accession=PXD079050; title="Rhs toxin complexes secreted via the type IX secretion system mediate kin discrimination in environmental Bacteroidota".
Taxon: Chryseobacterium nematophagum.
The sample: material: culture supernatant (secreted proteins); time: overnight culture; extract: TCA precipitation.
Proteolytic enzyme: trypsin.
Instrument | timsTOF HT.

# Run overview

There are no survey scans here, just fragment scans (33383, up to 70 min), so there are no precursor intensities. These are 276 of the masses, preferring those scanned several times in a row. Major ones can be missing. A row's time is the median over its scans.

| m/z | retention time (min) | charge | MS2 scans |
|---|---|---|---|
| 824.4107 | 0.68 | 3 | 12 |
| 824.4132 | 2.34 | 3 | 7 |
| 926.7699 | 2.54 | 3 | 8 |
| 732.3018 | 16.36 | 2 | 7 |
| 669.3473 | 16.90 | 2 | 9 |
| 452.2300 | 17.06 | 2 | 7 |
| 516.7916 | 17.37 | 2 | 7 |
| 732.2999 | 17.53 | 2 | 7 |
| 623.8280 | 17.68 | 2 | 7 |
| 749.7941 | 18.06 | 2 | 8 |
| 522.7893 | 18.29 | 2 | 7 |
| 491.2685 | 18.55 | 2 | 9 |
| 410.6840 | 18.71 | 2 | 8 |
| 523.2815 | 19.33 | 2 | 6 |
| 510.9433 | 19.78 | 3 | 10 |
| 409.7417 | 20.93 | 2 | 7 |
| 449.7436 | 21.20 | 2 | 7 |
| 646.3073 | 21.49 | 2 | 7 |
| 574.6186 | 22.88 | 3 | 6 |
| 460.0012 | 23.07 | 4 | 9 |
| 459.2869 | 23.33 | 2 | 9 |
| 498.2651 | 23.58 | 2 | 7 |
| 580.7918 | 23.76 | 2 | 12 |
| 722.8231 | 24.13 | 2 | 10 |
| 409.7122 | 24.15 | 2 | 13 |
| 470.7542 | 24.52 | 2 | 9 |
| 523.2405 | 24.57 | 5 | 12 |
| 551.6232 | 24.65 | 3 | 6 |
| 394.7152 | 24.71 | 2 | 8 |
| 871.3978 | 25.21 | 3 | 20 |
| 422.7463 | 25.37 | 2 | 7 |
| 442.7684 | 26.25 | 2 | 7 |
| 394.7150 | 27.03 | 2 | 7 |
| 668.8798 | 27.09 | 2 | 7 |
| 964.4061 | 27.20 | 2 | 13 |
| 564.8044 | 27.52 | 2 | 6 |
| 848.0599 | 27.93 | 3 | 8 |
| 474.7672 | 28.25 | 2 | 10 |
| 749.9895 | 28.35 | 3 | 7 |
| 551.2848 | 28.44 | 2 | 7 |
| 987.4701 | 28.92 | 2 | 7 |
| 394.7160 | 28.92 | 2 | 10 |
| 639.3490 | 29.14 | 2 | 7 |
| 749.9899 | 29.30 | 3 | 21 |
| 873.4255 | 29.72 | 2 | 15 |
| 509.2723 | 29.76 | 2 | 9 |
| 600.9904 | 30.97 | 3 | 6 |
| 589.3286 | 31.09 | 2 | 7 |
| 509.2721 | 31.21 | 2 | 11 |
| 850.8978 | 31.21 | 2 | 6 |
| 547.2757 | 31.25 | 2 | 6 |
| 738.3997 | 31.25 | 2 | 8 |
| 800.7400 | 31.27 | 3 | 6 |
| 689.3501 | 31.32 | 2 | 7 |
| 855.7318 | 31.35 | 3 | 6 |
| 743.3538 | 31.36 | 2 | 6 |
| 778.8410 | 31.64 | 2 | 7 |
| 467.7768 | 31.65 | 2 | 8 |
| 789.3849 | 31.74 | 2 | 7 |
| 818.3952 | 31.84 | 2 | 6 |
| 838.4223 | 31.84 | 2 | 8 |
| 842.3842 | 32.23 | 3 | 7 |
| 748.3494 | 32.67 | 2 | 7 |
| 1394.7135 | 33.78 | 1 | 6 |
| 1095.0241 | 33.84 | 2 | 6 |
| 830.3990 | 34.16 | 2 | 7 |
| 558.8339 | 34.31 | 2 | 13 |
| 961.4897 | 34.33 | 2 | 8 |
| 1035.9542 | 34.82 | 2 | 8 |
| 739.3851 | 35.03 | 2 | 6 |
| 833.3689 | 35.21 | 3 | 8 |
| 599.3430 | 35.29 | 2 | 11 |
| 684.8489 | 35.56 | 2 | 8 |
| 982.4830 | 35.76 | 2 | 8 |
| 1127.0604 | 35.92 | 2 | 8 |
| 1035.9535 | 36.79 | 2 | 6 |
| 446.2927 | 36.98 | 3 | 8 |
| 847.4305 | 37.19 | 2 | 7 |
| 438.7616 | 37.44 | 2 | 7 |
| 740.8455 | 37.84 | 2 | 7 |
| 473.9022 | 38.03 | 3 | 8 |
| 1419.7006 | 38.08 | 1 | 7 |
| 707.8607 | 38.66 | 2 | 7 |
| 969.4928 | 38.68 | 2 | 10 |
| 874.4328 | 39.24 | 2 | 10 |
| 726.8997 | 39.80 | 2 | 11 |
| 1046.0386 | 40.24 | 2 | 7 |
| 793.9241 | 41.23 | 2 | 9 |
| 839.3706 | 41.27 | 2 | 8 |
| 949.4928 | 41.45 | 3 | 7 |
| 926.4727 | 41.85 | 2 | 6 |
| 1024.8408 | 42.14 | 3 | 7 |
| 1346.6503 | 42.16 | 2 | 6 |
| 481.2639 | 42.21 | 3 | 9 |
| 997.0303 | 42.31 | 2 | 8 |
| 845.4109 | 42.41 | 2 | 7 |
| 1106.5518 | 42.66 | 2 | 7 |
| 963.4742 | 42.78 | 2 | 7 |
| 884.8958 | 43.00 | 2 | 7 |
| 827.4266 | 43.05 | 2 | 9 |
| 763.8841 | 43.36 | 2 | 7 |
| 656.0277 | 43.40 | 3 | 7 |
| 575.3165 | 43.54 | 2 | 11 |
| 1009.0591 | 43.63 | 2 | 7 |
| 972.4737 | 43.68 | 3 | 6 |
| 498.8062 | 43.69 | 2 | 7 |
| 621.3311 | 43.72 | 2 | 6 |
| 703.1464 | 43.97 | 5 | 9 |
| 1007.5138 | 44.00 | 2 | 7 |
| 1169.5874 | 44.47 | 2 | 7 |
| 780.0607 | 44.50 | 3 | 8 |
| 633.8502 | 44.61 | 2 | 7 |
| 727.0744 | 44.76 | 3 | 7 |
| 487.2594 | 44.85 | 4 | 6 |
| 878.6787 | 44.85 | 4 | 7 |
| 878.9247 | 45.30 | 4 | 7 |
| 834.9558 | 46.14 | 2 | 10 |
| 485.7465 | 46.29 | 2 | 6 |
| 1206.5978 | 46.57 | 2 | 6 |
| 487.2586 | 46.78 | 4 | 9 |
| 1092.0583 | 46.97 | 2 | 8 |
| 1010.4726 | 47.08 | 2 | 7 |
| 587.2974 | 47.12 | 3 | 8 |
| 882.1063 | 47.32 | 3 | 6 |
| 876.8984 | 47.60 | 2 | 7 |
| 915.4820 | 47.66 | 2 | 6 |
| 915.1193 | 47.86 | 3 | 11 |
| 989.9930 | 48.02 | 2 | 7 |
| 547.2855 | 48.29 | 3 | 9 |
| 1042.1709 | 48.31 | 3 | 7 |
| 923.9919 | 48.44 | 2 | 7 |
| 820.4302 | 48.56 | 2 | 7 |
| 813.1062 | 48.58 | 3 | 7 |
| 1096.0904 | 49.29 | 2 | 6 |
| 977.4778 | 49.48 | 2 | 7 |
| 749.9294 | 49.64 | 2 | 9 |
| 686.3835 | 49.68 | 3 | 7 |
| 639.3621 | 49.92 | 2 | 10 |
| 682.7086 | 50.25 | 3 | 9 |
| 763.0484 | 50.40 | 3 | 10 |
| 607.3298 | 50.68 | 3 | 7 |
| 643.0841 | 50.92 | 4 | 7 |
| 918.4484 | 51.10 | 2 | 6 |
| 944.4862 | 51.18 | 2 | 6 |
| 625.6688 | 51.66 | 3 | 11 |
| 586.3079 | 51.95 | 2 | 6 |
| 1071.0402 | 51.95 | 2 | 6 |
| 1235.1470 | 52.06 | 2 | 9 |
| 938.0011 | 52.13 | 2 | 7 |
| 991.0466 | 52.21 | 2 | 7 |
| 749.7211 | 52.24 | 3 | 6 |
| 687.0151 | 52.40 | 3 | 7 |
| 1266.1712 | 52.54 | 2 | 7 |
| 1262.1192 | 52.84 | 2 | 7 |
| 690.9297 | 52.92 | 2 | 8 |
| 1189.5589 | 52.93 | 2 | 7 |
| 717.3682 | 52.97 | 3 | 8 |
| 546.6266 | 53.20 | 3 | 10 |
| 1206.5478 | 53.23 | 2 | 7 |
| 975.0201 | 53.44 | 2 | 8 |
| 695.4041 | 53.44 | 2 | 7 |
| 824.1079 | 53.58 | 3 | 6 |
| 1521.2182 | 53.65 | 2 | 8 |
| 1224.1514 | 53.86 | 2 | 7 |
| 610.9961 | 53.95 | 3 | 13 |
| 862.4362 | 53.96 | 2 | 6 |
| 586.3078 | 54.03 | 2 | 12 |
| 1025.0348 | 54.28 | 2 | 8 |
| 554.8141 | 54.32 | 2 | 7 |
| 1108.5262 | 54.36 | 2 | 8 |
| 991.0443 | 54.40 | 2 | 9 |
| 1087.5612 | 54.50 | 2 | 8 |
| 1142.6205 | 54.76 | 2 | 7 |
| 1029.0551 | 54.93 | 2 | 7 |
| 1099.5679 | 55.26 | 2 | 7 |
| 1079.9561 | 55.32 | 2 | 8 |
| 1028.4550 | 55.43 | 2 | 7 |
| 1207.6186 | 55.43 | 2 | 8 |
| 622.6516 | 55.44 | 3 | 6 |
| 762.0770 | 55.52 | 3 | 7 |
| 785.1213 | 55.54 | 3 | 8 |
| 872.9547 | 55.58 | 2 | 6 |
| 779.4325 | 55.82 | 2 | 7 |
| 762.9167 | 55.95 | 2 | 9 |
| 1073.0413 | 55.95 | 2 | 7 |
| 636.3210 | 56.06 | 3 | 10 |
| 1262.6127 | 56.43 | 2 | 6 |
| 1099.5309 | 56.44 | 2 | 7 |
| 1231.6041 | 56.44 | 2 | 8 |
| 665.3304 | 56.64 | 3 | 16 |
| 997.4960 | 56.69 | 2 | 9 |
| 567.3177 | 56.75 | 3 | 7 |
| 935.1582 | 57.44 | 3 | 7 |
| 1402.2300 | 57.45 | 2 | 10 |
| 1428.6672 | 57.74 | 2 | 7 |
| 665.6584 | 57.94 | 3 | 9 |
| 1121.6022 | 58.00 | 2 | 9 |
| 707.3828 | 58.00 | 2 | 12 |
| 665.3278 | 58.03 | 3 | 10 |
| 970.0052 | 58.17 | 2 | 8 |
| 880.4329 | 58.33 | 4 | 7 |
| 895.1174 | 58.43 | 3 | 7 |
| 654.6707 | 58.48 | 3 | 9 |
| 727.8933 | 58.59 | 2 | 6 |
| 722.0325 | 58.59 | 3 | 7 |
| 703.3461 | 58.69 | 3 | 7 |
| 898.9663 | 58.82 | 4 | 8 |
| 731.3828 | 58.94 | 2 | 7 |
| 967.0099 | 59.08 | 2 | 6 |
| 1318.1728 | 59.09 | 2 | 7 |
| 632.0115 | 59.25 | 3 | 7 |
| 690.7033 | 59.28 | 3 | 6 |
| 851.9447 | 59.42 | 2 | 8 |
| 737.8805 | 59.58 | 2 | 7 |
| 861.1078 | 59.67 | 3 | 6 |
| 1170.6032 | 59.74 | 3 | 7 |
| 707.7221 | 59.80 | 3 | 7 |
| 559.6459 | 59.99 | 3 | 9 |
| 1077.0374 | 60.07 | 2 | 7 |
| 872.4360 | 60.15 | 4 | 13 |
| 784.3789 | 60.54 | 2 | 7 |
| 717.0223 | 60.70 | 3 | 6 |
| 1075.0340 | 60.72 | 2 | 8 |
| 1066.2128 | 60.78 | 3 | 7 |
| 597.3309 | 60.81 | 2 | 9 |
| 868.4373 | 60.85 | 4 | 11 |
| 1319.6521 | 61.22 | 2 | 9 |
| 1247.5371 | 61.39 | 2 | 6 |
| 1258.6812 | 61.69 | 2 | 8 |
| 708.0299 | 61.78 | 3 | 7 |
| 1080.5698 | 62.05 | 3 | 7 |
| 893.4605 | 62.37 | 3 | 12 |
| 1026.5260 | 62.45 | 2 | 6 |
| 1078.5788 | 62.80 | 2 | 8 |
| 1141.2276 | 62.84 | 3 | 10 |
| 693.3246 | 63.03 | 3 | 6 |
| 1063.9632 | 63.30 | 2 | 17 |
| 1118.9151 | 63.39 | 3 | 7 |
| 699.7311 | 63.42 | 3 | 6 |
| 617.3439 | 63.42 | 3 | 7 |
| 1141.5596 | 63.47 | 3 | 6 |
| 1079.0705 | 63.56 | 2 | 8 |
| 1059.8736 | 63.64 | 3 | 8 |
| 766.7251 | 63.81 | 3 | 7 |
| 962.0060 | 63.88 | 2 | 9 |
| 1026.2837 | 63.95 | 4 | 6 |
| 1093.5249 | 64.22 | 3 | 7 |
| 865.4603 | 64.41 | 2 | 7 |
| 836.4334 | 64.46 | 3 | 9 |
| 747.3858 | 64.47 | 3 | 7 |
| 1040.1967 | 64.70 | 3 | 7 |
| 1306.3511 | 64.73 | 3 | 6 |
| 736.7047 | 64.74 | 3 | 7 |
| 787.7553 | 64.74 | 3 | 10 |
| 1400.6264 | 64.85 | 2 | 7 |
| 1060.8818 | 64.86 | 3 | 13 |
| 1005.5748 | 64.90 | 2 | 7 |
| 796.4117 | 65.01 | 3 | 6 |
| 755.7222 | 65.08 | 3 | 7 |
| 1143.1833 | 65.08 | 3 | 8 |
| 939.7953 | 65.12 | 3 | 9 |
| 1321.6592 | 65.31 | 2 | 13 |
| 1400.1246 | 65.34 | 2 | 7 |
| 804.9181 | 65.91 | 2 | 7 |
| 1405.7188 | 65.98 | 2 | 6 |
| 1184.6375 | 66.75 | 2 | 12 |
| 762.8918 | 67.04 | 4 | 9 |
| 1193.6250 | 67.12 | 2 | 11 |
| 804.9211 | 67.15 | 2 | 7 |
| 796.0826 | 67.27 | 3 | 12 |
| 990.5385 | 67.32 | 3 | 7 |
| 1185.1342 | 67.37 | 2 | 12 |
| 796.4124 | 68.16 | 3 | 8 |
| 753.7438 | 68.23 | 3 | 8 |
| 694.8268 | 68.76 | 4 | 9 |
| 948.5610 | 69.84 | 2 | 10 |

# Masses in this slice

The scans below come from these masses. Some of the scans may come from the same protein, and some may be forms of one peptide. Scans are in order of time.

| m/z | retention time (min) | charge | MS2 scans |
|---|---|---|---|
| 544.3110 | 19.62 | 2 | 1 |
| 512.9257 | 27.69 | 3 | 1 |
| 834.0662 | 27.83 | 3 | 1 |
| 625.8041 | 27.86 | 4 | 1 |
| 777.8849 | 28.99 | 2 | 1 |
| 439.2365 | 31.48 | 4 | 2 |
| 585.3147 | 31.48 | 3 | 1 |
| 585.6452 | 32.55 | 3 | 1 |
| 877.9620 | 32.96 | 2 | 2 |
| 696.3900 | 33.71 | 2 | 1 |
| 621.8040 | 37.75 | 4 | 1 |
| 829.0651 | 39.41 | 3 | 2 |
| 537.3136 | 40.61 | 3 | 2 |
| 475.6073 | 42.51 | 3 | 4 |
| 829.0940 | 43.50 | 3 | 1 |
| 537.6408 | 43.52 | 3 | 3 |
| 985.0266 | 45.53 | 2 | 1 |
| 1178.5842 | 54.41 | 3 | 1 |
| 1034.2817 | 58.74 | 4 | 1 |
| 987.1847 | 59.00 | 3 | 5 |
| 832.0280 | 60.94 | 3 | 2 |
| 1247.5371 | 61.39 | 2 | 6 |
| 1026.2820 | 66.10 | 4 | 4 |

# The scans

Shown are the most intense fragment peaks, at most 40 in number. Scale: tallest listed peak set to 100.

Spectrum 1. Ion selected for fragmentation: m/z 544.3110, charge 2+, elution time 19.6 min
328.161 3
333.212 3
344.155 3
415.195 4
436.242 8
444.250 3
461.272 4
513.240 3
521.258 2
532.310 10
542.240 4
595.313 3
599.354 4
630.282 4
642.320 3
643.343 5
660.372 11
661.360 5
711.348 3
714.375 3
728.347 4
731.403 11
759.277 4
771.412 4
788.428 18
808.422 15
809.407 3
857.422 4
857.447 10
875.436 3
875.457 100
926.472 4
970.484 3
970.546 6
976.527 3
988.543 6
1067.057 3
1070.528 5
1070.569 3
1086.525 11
Peaks accounted for: {"y3+": 333.212, "y4+": 461.272, "y5+": 532.310, "y6+": 660.372, "y7+": 731.403, "y8+": 788.428, "y9+": 875.457, "y10+": 988.543, "y4-NH3+": 444.250, "y6-NH3+": 643.343, "y7-NH3+": 714.375, "y9-H2O+": 857.447, "internal QAQ": 328.161, "internal SGAQ": 344.155, "internal QAQS": 415.195}
Suggested sequence: VISGAQAQSVK - high
Protein: M48 family peptidase (D1632_01160, A0A3M7LD31)

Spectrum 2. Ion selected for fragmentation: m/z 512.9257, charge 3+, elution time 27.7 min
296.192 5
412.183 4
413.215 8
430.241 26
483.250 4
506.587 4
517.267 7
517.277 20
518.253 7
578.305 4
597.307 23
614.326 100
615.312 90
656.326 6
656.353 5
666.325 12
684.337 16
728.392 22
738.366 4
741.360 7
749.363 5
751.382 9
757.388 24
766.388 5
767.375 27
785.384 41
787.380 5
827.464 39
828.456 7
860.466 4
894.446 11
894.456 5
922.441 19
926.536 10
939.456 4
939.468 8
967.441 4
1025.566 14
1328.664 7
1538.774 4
Peaks accounted for: {"y4+": 430.241, "y5+": 517.277, "y6+": 614.326, "y7+": 751.382, "y9+": 939.468, "y12+": 1328.664, "y4-NH3+": 413.215, "y6-NH3+": 597.307, "y9-NH3+": 922.441, "y12-NH3++": 656.326}
Suggested sequence: (-17.03)-QPEFLSTHPSPGTR - fairly high
Protein: M48 family peptidase (D1632_01160, A0A3M7LD31)

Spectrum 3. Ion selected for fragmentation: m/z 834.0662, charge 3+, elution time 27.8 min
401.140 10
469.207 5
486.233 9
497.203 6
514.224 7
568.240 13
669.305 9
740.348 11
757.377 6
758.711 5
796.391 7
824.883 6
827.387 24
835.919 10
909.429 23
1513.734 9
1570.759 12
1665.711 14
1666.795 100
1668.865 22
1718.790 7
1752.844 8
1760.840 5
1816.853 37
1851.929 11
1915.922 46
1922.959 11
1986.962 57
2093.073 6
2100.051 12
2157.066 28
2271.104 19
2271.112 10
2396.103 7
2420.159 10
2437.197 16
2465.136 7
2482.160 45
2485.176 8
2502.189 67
Peaks accounted for: {"y6+": 669.305, "y7+": 740.348, "y14+": 1513.734, "y14++": 757.377, "y15+": 1570.759, "y17+": 1816.853, "y18+": 1915.922, "y19+": 1986.962, "y20+": 2100.051, "y21+": 2157.066, "y22+": 2271.104, "b4+": 401.140, "b5+": 514.224, "b17+": 1760.840, "y18-CH4SO+": 1851.929, "y19-CH4SO+": 1922.959, "y21-CH4SO+": 2093.073, "b5-NH3+": 497.203, "b6-NH3+": 568.240, "a5+": 486.233}
Suggested sequence: NDNGLAVVM(+15.99)GHEVSHALAGHGNER - fairly high
Protein: M48 family peptidase (D1632_01160, A0A3M7LD31)

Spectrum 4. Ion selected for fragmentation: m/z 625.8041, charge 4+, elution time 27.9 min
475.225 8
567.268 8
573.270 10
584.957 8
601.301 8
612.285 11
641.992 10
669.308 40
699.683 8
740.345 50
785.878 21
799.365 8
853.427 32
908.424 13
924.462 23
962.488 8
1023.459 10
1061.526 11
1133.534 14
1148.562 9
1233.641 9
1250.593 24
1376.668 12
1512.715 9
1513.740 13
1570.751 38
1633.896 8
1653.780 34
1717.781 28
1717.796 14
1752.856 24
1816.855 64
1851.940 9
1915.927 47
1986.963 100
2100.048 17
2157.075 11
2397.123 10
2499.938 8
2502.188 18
Same neutral mass as scan 3, in a different charge state and at about the same time. The peaks in common include that scan's y7+, y14+, y15+, y17+, y18+, y19+, y20+ and y21+.
Peaks accounted for: {"y4+": 475.225, "y5+": 612.285, "y6+": 669.308, "y7+": 740.345, "y8+": 853.427, "y9+": 924.462, "y10+": 1061.526, "y11+": 1148.562, "y13+": 1376.668, "y14+": 1513.740, "y15+": 1570.751, "y15++": 785.878, "y16+": 1717.781, "y16+++": 573.270, "y17+": 1816.855, "y18+": 1915.927, "y19+": 1986.963, "y20+": 2100.048, "y21+": 2157.075, "y16-CH4SO+": 1653.780, "y17-CH4SO+": 1752.856, "b15-CH4SO+": 1512.715, "parent++": 1250.593}
Suggested sequence: NDNGLAVVM(+15.99)GHEVSHALAGHGNER - high
Protein: M48 family peptidase (D1632_01160, A0A3M7LD31)

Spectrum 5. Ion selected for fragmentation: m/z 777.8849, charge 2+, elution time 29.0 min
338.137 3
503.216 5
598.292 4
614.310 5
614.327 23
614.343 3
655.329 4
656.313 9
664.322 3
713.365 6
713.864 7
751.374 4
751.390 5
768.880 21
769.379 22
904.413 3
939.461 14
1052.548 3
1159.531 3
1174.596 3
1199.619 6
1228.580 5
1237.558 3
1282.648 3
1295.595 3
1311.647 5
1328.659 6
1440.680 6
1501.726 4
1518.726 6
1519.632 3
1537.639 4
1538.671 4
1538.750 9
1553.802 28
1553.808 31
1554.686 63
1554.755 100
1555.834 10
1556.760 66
Against scan 2, this peptide measures about 18.00 Da heavier. Recurring here: scan 2's y6+, y7+, y9+ and y12+.
Peaks accounted for: {"y6+": 614.327, "y7+": 751.390, "y9+": 939.461, "y10+": 1052.548, "y11+": 1199.619, "y12+": 1328.659, "y13++": 713.365, "b4+": 503.216, "y12-NH3+": 1311.647, "y12-NH3++": 656.313, "b3-H2O+": 338.137, "b5-H2O+": 598.292, "parent-H2O++": 768.880, "parent-NH3++": 769.379, "parent+": 1554.755, "y13++ iso1": 713.864}
Suggested sequence: Q(+0.98)PEFLSTHPSPGTR - fairly high
Protein: M48 family peptidase (D1632_01160, A0A3M7LD31)

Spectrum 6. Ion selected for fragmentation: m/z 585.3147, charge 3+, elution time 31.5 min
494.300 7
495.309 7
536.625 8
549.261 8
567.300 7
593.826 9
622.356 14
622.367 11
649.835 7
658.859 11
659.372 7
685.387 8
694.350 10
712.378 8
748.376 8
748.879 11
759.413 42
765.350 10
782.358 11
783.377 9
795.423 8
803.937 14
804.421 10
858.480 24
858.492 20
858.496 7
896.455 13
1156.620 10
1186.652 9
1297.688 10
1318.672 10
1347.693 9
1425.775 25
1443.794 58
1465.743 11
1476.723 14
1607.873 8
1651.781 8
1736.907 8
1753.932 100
Peaks accounted for: {"y4+": 494.300, "y5+": 622.356, "y6+": 759.413, "y7+": 858.480, "y10+": 1186.652, "y10++": 593.826, "y12+": 1443.794, "y13++": 803.937, "b6+": 783.377, "b7+": 896.455, "b11+": 1347.693, "b13++": 804.421, "y11-H2O+": 1297.688, "y11-NH3++": 649.835, "y12-H2O+": 1425.775, "b6-H2O+": 765.350, "b12-H2O+": 1476.723, "b13-H2O++": 795.423, "parent+": 1753.932}
Suggested sequence: FYKENTLVHQSFIK - high
Protein: Elongation factor Ts (tsf, A0A3M7L7Q4)

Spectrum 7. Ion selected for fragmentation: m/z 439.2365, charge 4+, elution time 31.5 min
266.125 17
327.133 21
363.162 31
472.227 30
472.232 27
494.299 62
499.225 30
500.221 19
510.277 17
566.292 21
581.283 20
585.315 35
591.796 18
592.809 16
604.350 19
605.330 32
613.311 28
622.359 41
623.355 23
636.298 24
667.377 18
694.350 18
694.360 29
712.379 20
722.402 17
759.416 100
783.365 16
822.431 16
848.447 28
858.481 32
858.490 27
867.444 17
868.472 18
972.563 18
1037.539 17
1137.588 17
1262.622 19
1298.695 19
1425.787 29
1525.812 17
Same neutral mass as scan 6, in a different charge state and at about the same time. The peaks in common include scan 6's b6+, y4+, y5+, y6+ and y7+.
Peaks accounted for: {"y4+": 494.299, "y5+": 622.359, "y6+": 759.416, "y7+": 858.481, "y12++": 722.402, "b6+": 783.365, "y5-H2O+": 604.350, "y5-NH3+": 605.330, "y10-NH3++": 585.315, "y11-NH3+": 1298.695, "y12-H2O+": 1425.787}
Suggested sequence: FYKENTLVHQSFIK - fairly high
Protein: Elongation factor Ts (tsf, A0A3M7L7Q4)

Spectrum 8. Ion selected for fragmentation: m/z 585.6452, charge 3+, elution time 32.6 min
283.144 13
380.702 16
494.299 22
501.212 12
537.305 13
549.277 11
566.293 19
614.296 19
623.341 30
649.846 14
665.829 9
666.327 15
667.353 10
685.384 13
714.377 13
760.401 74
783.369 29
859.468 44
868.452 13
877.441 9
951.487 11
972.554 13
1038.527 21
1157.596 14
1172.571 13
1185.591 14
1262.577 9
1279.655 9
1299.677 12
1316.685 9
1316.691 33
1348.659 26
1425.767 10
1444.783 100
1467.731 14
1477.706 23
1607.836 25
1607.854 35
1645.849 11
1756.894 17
Relative to scan 6, this peptide measures about 0.99 Da heavier. The peaks in common include scan 6's b6+ and y4+. Moved by the same mass: scan 6's b11+ to 1348.659, y5+ to 623.341, y6+ to 760.401, y7+ to 859.468, y12+ to 1444.783.
Peaks accounted for: {"y4+": 494.299, "y5+": 623.341, "y6+": 760.401, "y6++": 380.702, "y7+": 859.468, "y8+": 972.554, "y9++": 537.305, "y11+": 1316.685, "y12+": 1444.783, "y13+": 1607.836, "b6+": 783.369, "b11+": 1348.659, "y11-H2O++": 649.846, "y12-NH3++": 714.377, "b11-H2O++": 665.829, "b12-H2O+": 1477.706, "a2+": 283.144, "internal HQ(+0.98)SF": 501.212, "b11-H2O++ iso1": 666.327}
Suggested sequence: FYKENTLVHQ(+0.98)SFIK - high
Protein: Elongation factor Ts (tsf, A0A3M7L7Q4)

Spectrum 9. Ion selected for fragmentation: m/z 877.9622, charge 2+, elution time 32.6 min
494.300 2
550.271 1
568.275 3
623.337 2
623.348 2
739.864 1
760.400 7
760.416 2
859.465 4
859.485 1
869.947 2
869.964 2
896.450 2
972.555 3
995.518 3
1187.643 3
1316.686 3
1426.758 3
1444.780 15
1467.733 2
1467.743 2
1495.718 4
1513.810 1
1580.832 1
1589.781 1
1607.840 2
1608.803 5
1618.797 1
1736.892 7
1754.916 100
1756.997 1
Same neutral mass as scan 8, at another charge and at about the same time. Shared peaks include scan 8's y4+, y5+, y6+, y7+, y8+, y11+, y12+ and y13+.
Peaks accounted for: {"y4+": 494.300, "y5+": 623.337, "y6+": 760.400, "y7+": 859.465, "y8+": 972.555, "y10+": 1187.643, "y11+": 1316.686, "y12+": 1444.780, "y13+": 1607.840, "b4+": 568.275, "b7+": 896.450, "b8+": 995.518, "b12+": 1495.718, "b13+": 1608.803, "y12-H2O+": 1426.758, "b4-H2O+": 550.271, "a12+": 1467.733, "parent+": 1754.916}
Suggested sequence: FYKENTLVHQ(+0.98)SFIK - high
Protein: Elongation factor Ts (tsf, A0A3M7L7Q4)

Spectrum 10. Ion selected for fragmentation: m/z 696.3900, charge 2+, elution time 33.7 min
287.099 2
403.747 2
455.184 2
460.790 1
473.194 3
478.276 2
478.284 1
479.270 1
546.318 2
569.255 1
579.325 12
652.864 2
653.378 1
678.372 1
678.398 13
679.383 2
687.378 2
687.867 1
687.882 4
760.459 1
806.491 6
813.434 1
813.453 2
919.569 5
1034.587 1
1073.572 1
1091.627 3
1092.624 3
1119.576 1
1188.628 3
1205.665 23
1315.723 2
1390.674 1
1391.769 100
Peaks accounted for: {"y4+": 478.276, "y5+": 579.325, "y6+": 678.398, "y7+": 806.491, "y7++": 403.747, "y8+": 919.569, "y9+": 1034.587, "y10+": 1091.627, "y10++": 546.318, "y11+": 1205.665, "y12++": 652.864, "b5+": 473.194, "b8+": 813.453, "y11-NH3+": 1188.628, "b5-H2O+": 455.184, "b6-NH3+": 569.255, "parent-H2O++": 687.378, "parent-NH3++": 687.867, "parent+": 1391.769, "internal NGD": 287.099, "parent-H2O++ iso1": 687.882, "y10+ iso1": 1092.624}
Suggested sequence: SVNGDLKVTGFVR - high
Protein: Elongation factor Ts (tsf, A0A3M7L7Q4)

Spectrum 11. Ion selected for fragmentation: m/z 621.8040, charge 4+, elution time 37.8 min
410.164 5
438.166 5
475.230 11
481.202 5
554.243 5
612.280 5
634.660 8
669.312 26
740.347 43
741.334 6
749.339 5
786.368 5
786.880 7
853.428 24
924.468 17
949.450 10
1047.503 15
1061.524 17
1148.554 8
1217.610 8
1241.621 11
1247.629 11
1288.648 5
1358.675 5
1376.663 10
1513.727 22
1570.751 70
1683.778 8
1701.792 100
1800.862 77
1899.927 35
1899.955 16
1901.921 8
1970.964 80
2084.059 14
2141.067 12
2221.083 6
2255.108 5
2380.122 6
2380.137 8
Against scan 3, the neutral mass is about 15.99 Da lighter. Recurring here: scan 3's y6+, y7+, y14+ and y15+. Shifted by that mass: that scan's y17+ to 1800.862, y18+ to 1899.927, y19+ to 1970.964, y20+ to 2084.059, y21+ to 2141.067.
Peaks accounted for: {"y4+": 475.230, "y5+": 612.280, "y6+": 669.312, "y7+": 740.347, "y8+": 853.428, "y9+": 924.468, "y10+": 1061.524, "y11+": 1148.554, "y12+": 1247.629, "y13+": 1376.663, "y14+": 1513.727, "y15+": 1570.751, "y16+": 1701.792, "y17+": 1800.862, "y18+": 1899.927, "y19+": 1970.964, "y20+": 2084.059, "y21+": 2141.067, "y22+": 2255.108, "y16-H2O+": 1683.778}
Suggested sequence: NDNGLAVVMGHEVSHALAGHGNER - high
Protein: M48 family peptidase (D1632_01160, A0A3M7LD31)

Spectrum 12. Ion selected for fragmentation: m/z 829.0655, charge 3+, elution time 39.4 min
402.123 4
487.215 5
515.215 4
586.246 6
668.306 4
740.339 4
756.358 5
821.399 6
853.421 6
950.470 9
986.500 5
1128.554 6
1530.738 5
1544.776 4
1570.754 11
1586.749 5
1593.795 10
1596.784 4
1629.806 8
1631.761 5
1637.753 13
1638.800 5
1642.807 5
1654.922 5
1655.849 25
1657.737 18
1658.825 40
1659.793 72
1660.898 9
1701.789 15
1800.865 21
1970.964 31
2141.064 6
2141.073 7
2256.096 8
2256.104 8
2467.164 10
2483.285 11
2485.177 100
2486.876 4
Compared with scan 11, this peptide measures about 0.99 Da heavier. Shared peaks include scan 11's y7+, y8+, y15+, y16+, y17+, y19+ and y21+. Shifted by that mass: scan 11's y22+ to 2256.096.
Peaks accounted for: {"y7+": 740.339, "y8+": 853.421, "y15+": 1570.754, "y16+": 1701.789, "y17+": 1800.865, "y18++": 950.470, "y19+": 1970.964, "y21+": 2141.064, "y22+": 2256.096, "y22++": 1128.554, "b4+": 402.123, "b5+": 515.215, "b6+": 586.246, "a5+": 487.215, "parent+": 2485.177}
Suggested sequence: NDN(+0.98)GLAVVMGHEVSHALAGHGNER - fairly high
Protein: M48 family peptidase (D1632_01160, A0A3M7LD31)

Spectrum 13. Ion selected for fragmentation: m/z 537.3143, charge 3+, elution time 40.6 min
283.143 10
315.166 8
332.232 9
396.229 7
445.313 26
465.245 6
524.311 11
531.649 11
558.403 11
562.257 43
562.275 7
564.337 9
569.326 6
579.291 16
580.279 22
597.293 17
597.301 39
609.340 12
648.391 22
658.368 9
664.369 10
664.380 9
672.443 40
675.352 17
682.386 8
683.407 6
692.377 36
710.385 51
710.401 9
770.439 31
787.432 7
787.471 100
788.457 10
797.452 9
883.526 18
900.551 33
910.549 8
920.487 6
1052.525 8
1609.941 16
Peaks accounted for: {"y3+": 332.232, "y4+": 445.313, "y5+": 558.403, "y6+": 672.443, "y7+": 787.471, "y8+": 900.551, "y10++": 564.337, "y12++": 648.391, "b3+": 315.166, "b6+": 597.301, "b7+": 710.385, "b10+": 1052.525, "y7-NH3+": 770.439, "y8-NH3+": 883.526, "b5-H2O+": 465.245, "b6-H2O+": 579.291, "b6-NH3+": 580.279, "b7-H2O+": 692.377, "b9-H2O+": 920.487, "a7+": 682.386, "parent+": 1609.941, "internal PAN": 283.143}
Suggested sequence: EGKPANIIDNILKGK - high
Protein: Elongation factor Ts (tsf, A0A3M7L7Q4)

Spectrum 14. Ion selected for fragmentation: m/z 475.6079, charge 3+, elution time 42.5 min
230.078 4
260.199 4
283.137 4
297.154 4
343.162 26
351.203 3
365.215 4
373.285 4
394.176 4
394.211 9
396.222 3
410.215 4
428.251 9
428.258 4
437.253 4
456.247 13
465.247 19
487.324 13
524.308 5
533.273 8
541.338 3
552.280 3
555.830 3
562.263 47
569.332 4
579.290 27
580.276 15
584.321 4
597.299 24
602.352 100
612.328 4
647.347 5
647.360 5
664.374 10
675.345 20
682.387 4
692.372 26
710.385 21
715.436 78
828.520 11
Against scan 13, the neutral mass is about 185.12 Da lighter. Shared peaks include scan 13's b6+ and b7+. Moved by the same mass: scan 13's y4+ to 260.199 (y2+ here), y5+ to 373.285 (y3+ here), y6+ to 487.324 (y4+ here), y7+ to 602.352 (y5+ here), y8+ to 715.436 (y6+ here).
Peaks accounted for: {"y2+": 260.199, "y3+": 373.285, "y4+": 487.324, "y5+": 602.352, "y6+": 715.436, "y7+": 828.520, "y10++": 555.830, "b6+": 597.299, "b7+": 710.385, "b3-H2O+": 297.154, "b4-H2O+": 394.211, "b5-H2O+": 465.247, "b6-H2O+": 579.290, "b6-NH3+": 580.276, "b7-H2O+": 692.372, "a7+": 682.387, "internal DN": 230.078, "internal IDN": 343.162, "internal PANI": 396.222, "internal NIID": 456.247}
Suggested sequence: EGKPANIIDNILK - high
Protein: Elongation factor Ts (tsf, A0A3M7L7Q4)

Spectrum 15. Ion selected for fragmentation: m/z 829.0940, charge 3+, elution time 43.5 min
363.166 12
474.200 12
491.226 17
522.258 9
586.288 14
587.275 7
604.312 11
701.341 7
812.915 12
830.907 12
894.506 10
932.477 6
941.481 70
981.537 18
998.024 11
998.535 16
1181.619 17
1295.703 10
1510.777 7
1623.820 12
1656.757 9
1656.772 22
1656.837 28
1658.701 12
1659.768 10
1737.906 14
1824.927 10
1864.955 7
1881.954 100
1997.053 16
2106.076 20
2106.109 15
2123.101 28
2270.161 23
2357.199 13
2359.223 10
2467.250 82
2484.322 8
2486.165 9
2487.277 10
Peaks accounted for: {"y7+": 894.506, "y8+": 981.537, "y10+": 1181.619, "y13+": 1510.777, "y14++": 812.915, "y15+": 1737.906, "y16+": 1824.927, "y17+": 1881.954, "y17++": 941.481, "y18++": 998.024, "y19+": 2123.101, "y20+": 2270.161, "y21+": 2357.199, "b3+": 363.166, "b4+": 491.226, "b5+": 604.312, "y17-H2O++": 932.477, "y19-NH3+": 2106.076, "b4-NH3+": 474.200, "y18++ iso1": 998.535}
Suggested sequence: QSFQIGSLNSEIEASSLQQYKK - high
Protein: M48 family peptidase (D1632_01160, A0A3M7LD31)

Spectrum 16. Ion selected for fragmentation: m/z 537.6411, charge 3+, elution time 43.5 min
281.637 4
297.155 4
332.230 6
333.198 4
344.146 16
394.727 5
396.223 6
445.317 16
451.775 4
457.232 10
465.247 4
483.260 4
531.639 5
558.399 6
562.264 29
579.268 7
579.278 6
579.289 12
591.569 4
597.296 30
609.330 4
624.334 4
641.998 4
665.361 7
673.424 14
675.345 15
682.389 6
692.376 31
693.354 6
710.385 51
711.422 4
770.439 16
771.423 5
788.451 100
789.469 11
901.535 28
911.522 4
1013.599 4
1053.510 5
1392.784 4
Relative to scan 13, this peptide measures about 0.98 Da heavier. The peaks in common include that scan's b6+, b7+, y3+, y4+ and y5+. Moved by the same mass: that scan's b10+ to 1053.510, y6+ to 673.424, y7+ to 788.451, y8+ to 901.535.
Peaks accounted for: {"y3+": 332.230, "y4+": 445.317, "y5+": 558.399, "y6+": 673.424, "y7+": 788.451, "y7++": 394.727, "y8+": 901.535, "b5+": 483.260, "b6+": 597.296, "b7+": 710.385, "b10+": 1053.510, "y7-H2O+": 770.439, "y7-NH3+": 771.423, "b3-H2O+": 297.155, "b5-H2O+": 465.247, "b6-H2O+": 579.289, "b7-H2O+": 692.376, "b7-NH3+": 693.354, "a7+": 682.389, "parent-H2O+++": 531.639, "internal IDN(+0.98)": 344.146, "internal PANI": 396.223, "internal IIDN(+0.98)": 457.232, "internal PANIID": 624.334}
Suggested sequence: EGKPANIIDN(+0.98)ILKGK - high
Protein: Elongation factor Ts (tsf, A0A3M7L7Q4)

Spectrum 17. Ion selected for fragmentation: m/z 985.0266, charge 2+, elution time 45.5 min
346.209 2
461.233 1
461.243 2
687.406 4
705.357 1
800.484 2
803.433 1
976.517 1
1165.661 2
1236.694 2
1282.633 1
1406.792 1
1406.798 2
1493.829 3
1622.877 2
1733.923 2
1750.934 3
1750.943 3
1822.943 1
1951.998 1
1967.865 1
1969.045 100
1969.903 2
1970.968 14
Peaks accounted for: {"y3+": 346.209, "y4+": 461.233, "y6+": 687.406, "y7+": 800.484, "y10+": 1165.661, "y11+": 1236.694, "y13+": 1406.798, "y14+": 1493.829, "y15+": 1622.877, "y16+": 1750.934, "b12+": 1282.633, "b17+": 1822.943, "y16-NH3+": 1733.923, "b15-H2O++": 803.433, "parent-NH3++": 976.517, "parent+": 1969.045}
Suggested sequence: FAQESGLADHIILLDAQK - high
Protein: TlpA family protein disulfide reductase (D1631_10530, A0A3M7TGV7)

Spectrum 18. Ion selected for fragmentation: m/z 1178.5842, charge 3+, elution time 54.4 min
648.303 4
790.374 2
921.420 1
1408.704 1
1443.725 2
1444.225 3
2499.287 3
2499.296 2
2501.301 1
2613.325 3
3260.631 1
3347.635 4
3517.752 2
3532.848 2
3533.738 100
Peaks accounted for: {"y22+": 2499.287, "y23+": 2613.325, "y26++": 1443.725, "y29+": 3260.631, "y30+": 3347.635, "b6+": 648.303, "b8+": 790.374, "b9+": 921.420, "parent+": 3533.738, "y26++ iso1": 1444.225}
Suggested sequence: SVSM(+15.99)QVAAMNPIALDETAVSQETIDKELEIER - low
Protein: Elongation factor Ts (tsf, A0A3M7L7Q4), if the peptide is right

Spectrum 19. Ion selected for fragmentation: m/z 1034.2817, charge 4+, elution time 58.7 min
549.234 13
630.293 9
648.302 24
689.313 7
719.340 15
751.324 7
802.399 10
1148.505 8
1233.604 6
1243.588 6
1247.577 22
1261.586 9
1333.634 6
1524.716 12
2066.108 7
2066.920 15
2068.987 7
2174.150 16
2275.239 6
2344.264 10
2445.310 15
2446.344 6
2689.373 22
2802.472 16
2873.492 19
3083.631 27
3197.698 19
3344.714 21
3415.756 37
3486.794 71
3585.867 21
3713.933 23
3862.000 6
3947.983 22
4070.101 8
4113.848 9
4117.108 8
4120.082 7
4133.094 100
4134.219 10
Peaks accounted for: {"y18+": 2174.150, "y20+": 2344.264, "y21+": 2445.310, "y23+": 2689.373, "y24+": 2802.472, "y25+": 2873.492, "y27+": 3083.631, "y28+": 3197.698, "y29+": 3344.714, "y30+": 3415.756, "y31+": 3486.794, "y32+": 3585.867, "y33+": 3713.933, "y35+": 3947.983, "b5+": 549.234, "b6+": 648.302, "b7+": 719.340, "b11+": 1148.505, "b12+": 1261.586, "b6-H2O+": 630.293, "b12-H2O+": 1243.588, "a12+": 1233.604}
Suggested sequence: SVSM(+15.99)QVAAM(+15.99)NPIALDETAVSQETIDKELEIERELLTK - fairly high
Protein: Elongation factor Ts (tsf, A0A3M7L7Q4)

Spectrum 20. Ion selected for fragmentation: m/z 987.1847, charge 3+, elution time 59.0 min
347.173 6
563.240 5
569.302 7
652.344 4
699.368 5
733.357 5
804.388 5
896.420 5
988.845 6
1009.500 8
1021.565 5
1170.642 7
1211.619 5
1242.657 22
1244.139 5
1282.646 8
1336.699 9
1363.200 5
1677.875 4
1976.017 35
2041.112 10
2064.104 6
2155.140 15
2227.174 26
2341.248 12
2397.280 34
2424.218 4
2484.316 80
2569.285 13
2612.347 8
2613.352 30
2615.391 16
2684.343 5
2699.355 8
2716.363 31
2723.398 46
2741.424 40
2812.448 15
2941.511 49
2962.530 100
Compared with scan 17, this peptide measures about 990.49 Da heavier. Shared peaks include scan 17's b12+. Shifted by that mass: scan 17's y3+ to 1336.699 (y11+ here), y6+ to 1677.875 (y14+ here), y11+ to 2227.174 (y19+ here), y13+ to 2397.280 (y21+ here), y14+ to 2484.316 (y22+ here).
Peaks accounted for: {"y5+": 652.344, "y7+": 896.420, "y8+": 1009.500, "y9++": 569.302, "y11+": 1336.699, "y14+": 1677.875, "y17+": 2041.112, "y19+": 2227.174, "y20++": 1170.642, "y21+": 2397.280, "y22+": 2484.316, "y22++": 1242.657, "y23+": 2613.352, "y24+": 2741.424, "y25+": 2812.448, "b3+": 347.173, "b5+": 563.240, "b7+": 733.357, "b8+": 804.388, "b12+": 1282.646, "b19+": 2064.104, "b22++": 1211.619, "b23+": 2569.285, "b24+": 2716.363, "y24-H2O+": 2723.398, "b24-NH3+": 2699.355}
Suggested sequence: FAQESGLADHIILLDAQKLDENFFPK - high
Protein: TlpA family protein disulfide reductase (D1631_10530, A0A3M7TGV7)

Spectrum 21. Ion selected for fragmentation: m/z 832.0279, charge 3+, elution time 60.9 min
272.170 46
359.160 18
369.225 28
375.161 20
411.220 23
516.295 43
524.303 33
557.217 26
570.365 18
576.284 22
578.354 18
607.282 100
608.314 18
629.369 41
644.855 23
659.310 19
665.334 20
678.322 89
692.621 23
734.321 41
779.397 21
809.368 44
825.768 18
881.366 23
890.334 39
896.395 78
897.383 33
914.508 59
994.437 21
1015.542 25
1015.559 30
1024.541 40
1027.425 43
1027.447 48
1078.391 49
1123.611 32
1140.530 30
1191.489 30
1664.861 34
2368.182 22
Peaks accounted for: {"y2+": 272.170, "y5+": 607.282, "y6+": 678.322, "y7+": 809.368, "y8+": 896.395, "y9+": 1027.425, "y10+": 1140.530, "b3+": 359.160, "b8+": 890.334, "b10+": 1078.391, "b11+": 1191.489, "b5-H2O+": 557.217}
Suggested sequence: TQESEADEMGLYLMSMAGYDPR - high
Protein: M48 family peptidase (D1632_01160, A0A3M7LD31)

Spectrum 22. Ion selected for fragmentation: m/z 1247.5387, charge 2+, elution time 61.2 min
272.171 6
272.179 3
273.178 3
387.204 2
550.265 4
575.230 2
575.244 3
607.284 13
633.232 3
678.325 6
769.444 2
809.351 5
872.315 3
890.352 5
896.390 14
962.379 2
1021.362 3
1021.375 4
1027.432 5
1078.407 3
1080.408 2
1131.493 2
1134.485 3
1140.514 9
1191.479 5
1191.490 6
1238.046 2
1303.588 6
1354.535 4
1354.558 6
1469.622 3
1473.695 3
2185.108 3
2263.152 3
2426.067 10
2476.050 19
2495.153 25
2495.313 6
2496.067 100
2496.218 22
The same neutral mass as scan 21, at another charge and at about the same time. Recurring here: that scan's b11+, y2+, y5+, y6+, y7+, y8+, y9+ and y10+.
Peaks accounted for: {"y2+": 272.171, "y3+": 387.204, "y4+": 550.265, "y5+": 607.284, "y6+": 678.325, "y7+": 809.351, "y8+": 896.390, "y9+": 1027.432, "y10+": 1140.514, "y11+": 1303.588, "y13+": 1473.695, "b5+": 575.230, "b8+": 890.352, "b9+": 1021.375, "b10+": 1078.407, "b11+": 1191.479, "b12+": 1354.558, "b8-H2O+": 872.315}
Suggested sequence: TQESEADEMGLYLMSMAGYDPR - high
Protein: M48 family peptidase (D1632_01160, A0A3M7LD31)

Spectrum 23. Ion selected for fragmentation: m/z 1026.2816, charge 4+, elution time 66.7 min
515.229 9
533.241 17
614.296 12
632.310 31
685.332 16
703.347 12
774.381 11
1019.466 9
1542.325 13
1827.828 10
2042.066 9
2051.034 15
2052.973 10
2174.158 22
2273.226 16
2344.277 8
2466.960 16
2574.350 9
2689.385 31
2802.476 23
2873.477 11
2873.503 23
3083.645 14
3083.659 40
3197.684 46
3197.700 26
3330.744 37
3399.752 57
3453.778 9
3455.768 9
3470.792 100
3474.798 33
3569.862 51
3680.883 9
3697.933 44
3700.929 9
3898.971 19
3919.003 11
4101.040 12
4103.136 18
Against scan 19, this peptide measures about 32.00 Da lighter. Recurring here: that scan's y18+, y20+, y23+, y24+, y25+, y27+ and y28+.
Peaks accounted for: {"y18+": 2174.158, "y19+": 2273.226, "y20+": 2344.277, "y22+": 2574.350, "y23+": 2689.385, "y24+": 2802.476, "y25+": 2873.503, "y27+": 3083.645, "y27++": 1542.325, "y28+": 3197.684, "y30+": 3399.752, "y31+": 3470.792, "y32+": 3569.862, "y33+": 3697.933, "b5+": 533.241, "b6+": 632.310, "b7+": 703.347, "b8+": 774.381, "b10+": 1019.466, "y31-NH3+": 3453.778, "y33-NH3+": 3680.883, "y35-NH3+": 3898.971, "b5-H2O+": 515.229, "b6-H2O+": 614.296, "b7-H2O+": 685.332}
Suggested sequence: SVSMQVAAMNPIALDETAVSQETIDKELEIERELLTK - fairly high
Protein: Elongation factor Ts (tsf, A0A3M7L7Q4)

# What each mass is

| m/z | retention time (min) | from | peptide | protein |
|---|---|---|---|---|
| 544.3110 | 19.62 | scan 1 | VISGAQAQSVK | M48 family peptidase (A0A3M7LD31) |
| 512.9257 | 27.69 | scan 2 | (-17.03)-QPEFLSTHPSPGTR | M48 family peptidase (A0A3M7LD31) |
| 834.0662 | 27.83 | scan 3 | NDNGLAVVM(+15.99)GHEVSHALAGHGNER | M48 family peptidase (A0A3M7LD31) |
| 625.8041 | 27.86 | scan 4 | NDNGLAVVM(+15.99)GHEVSHALAGHGNER | M48 family peptidase (A0A3M7LD31) |
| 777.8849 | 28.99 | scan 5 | Q(+0.98)PEFLSTHPSPGTR | M48 family peptidase (A0A3M7LD31) |
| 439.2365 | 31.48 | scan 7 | FYKENTLVHQSFIK | tsf |
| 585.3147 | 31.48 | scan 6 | FYKENTLVHQSFIK | tsf |
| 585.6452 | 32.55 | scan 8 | FYKENTLVHQ(+0.98)SFIK | tsf |
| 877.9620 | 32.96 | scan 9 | FYKENTLVHQ(+0.98)SFIK | tsf |
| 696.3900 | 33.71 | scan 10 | SVNGDLKVTGFVR | tsf |
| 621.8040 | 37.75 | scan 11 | NDNGLAVVMGHEVSHALAGHGNER | M48 family peptidase (A0A3M7LD31) |
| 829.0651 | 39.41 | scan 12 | NDN(+0.98)GLAVVMGHEVSHALAGHGNER | M48 family peptidase (A0A3M7LD31) |
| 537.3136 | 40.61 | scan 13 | EGKPANIIDNILKGK | tsf |
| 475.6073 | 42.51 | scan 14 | EGKPANIIDNILK | tsf |
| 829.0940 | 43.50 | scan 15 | QSFQIGSLNSEIEASSLQQYKK | M48 family peptidase (A0A3M7LD31) |
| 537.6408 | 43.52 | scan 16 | EGKPANIIDN(+0.98)ILKGK | tsf |
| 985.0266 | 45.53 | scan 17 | FAQESGLADHIILLDAQK | TlpA family protein disulfide reductase (A0A3M7TGV7) |
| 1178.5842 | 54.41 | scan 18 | SVSM(+15.99)QVAAMNPIALDETAVSQETIDKELEIER (uncertain) | tsf, if the peptide is right |
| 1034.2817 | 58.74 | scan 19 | SVSM(+15.99)QVAAM(+15.99)NPIALDETAVSQETIDKELEIERELLTK | tsf |
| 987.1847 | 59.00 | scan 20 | FAQESGLADHIILLDAQKLDENFFPK | TlpA family protein disulfide reductase (A0A3M7TGV7) |
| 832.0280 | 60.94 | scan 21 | TQESEADEMGLYLMSMAGYDPR | M48 family peptidase (A0A3M7LD31) |
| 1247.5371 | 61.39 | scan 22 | TQESEADEMGLYLMSMAGYDPR | M48 family peptidase (A0A3M7LD31) |
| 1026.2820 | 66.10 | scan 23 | SVSMQVAAMNPIALDETAVSQETIDKELEIERELLTK | tsf |

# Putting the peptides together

- Scans 1, 2, 3, 4, 5, 11, 12, 15, 21 and 22: 5 peptides of M48 family peptidase (D1632_01160, A0A3M7LD31). These scans cover residues 28-49, 56-66, 126-149, 194-215 and 233-246 of its 268 residues.
- Scans 6, 7, 8, 9, 10, 13, 14, 16, 19 and 23: 5 peptides of Elongation factor Ts (tsf, A0A3M7L7Q4). These scans cover residues 178-229, 233-246 and 258-270 of its 273 residues. Scan 18 may belong here too.
- Scans 17 and 20: 2 peptides of TlpA family protein disulfide reductase (D1631_10530, A0A3M7TGV7). These scans cover residues 119-144 of its 186 residues.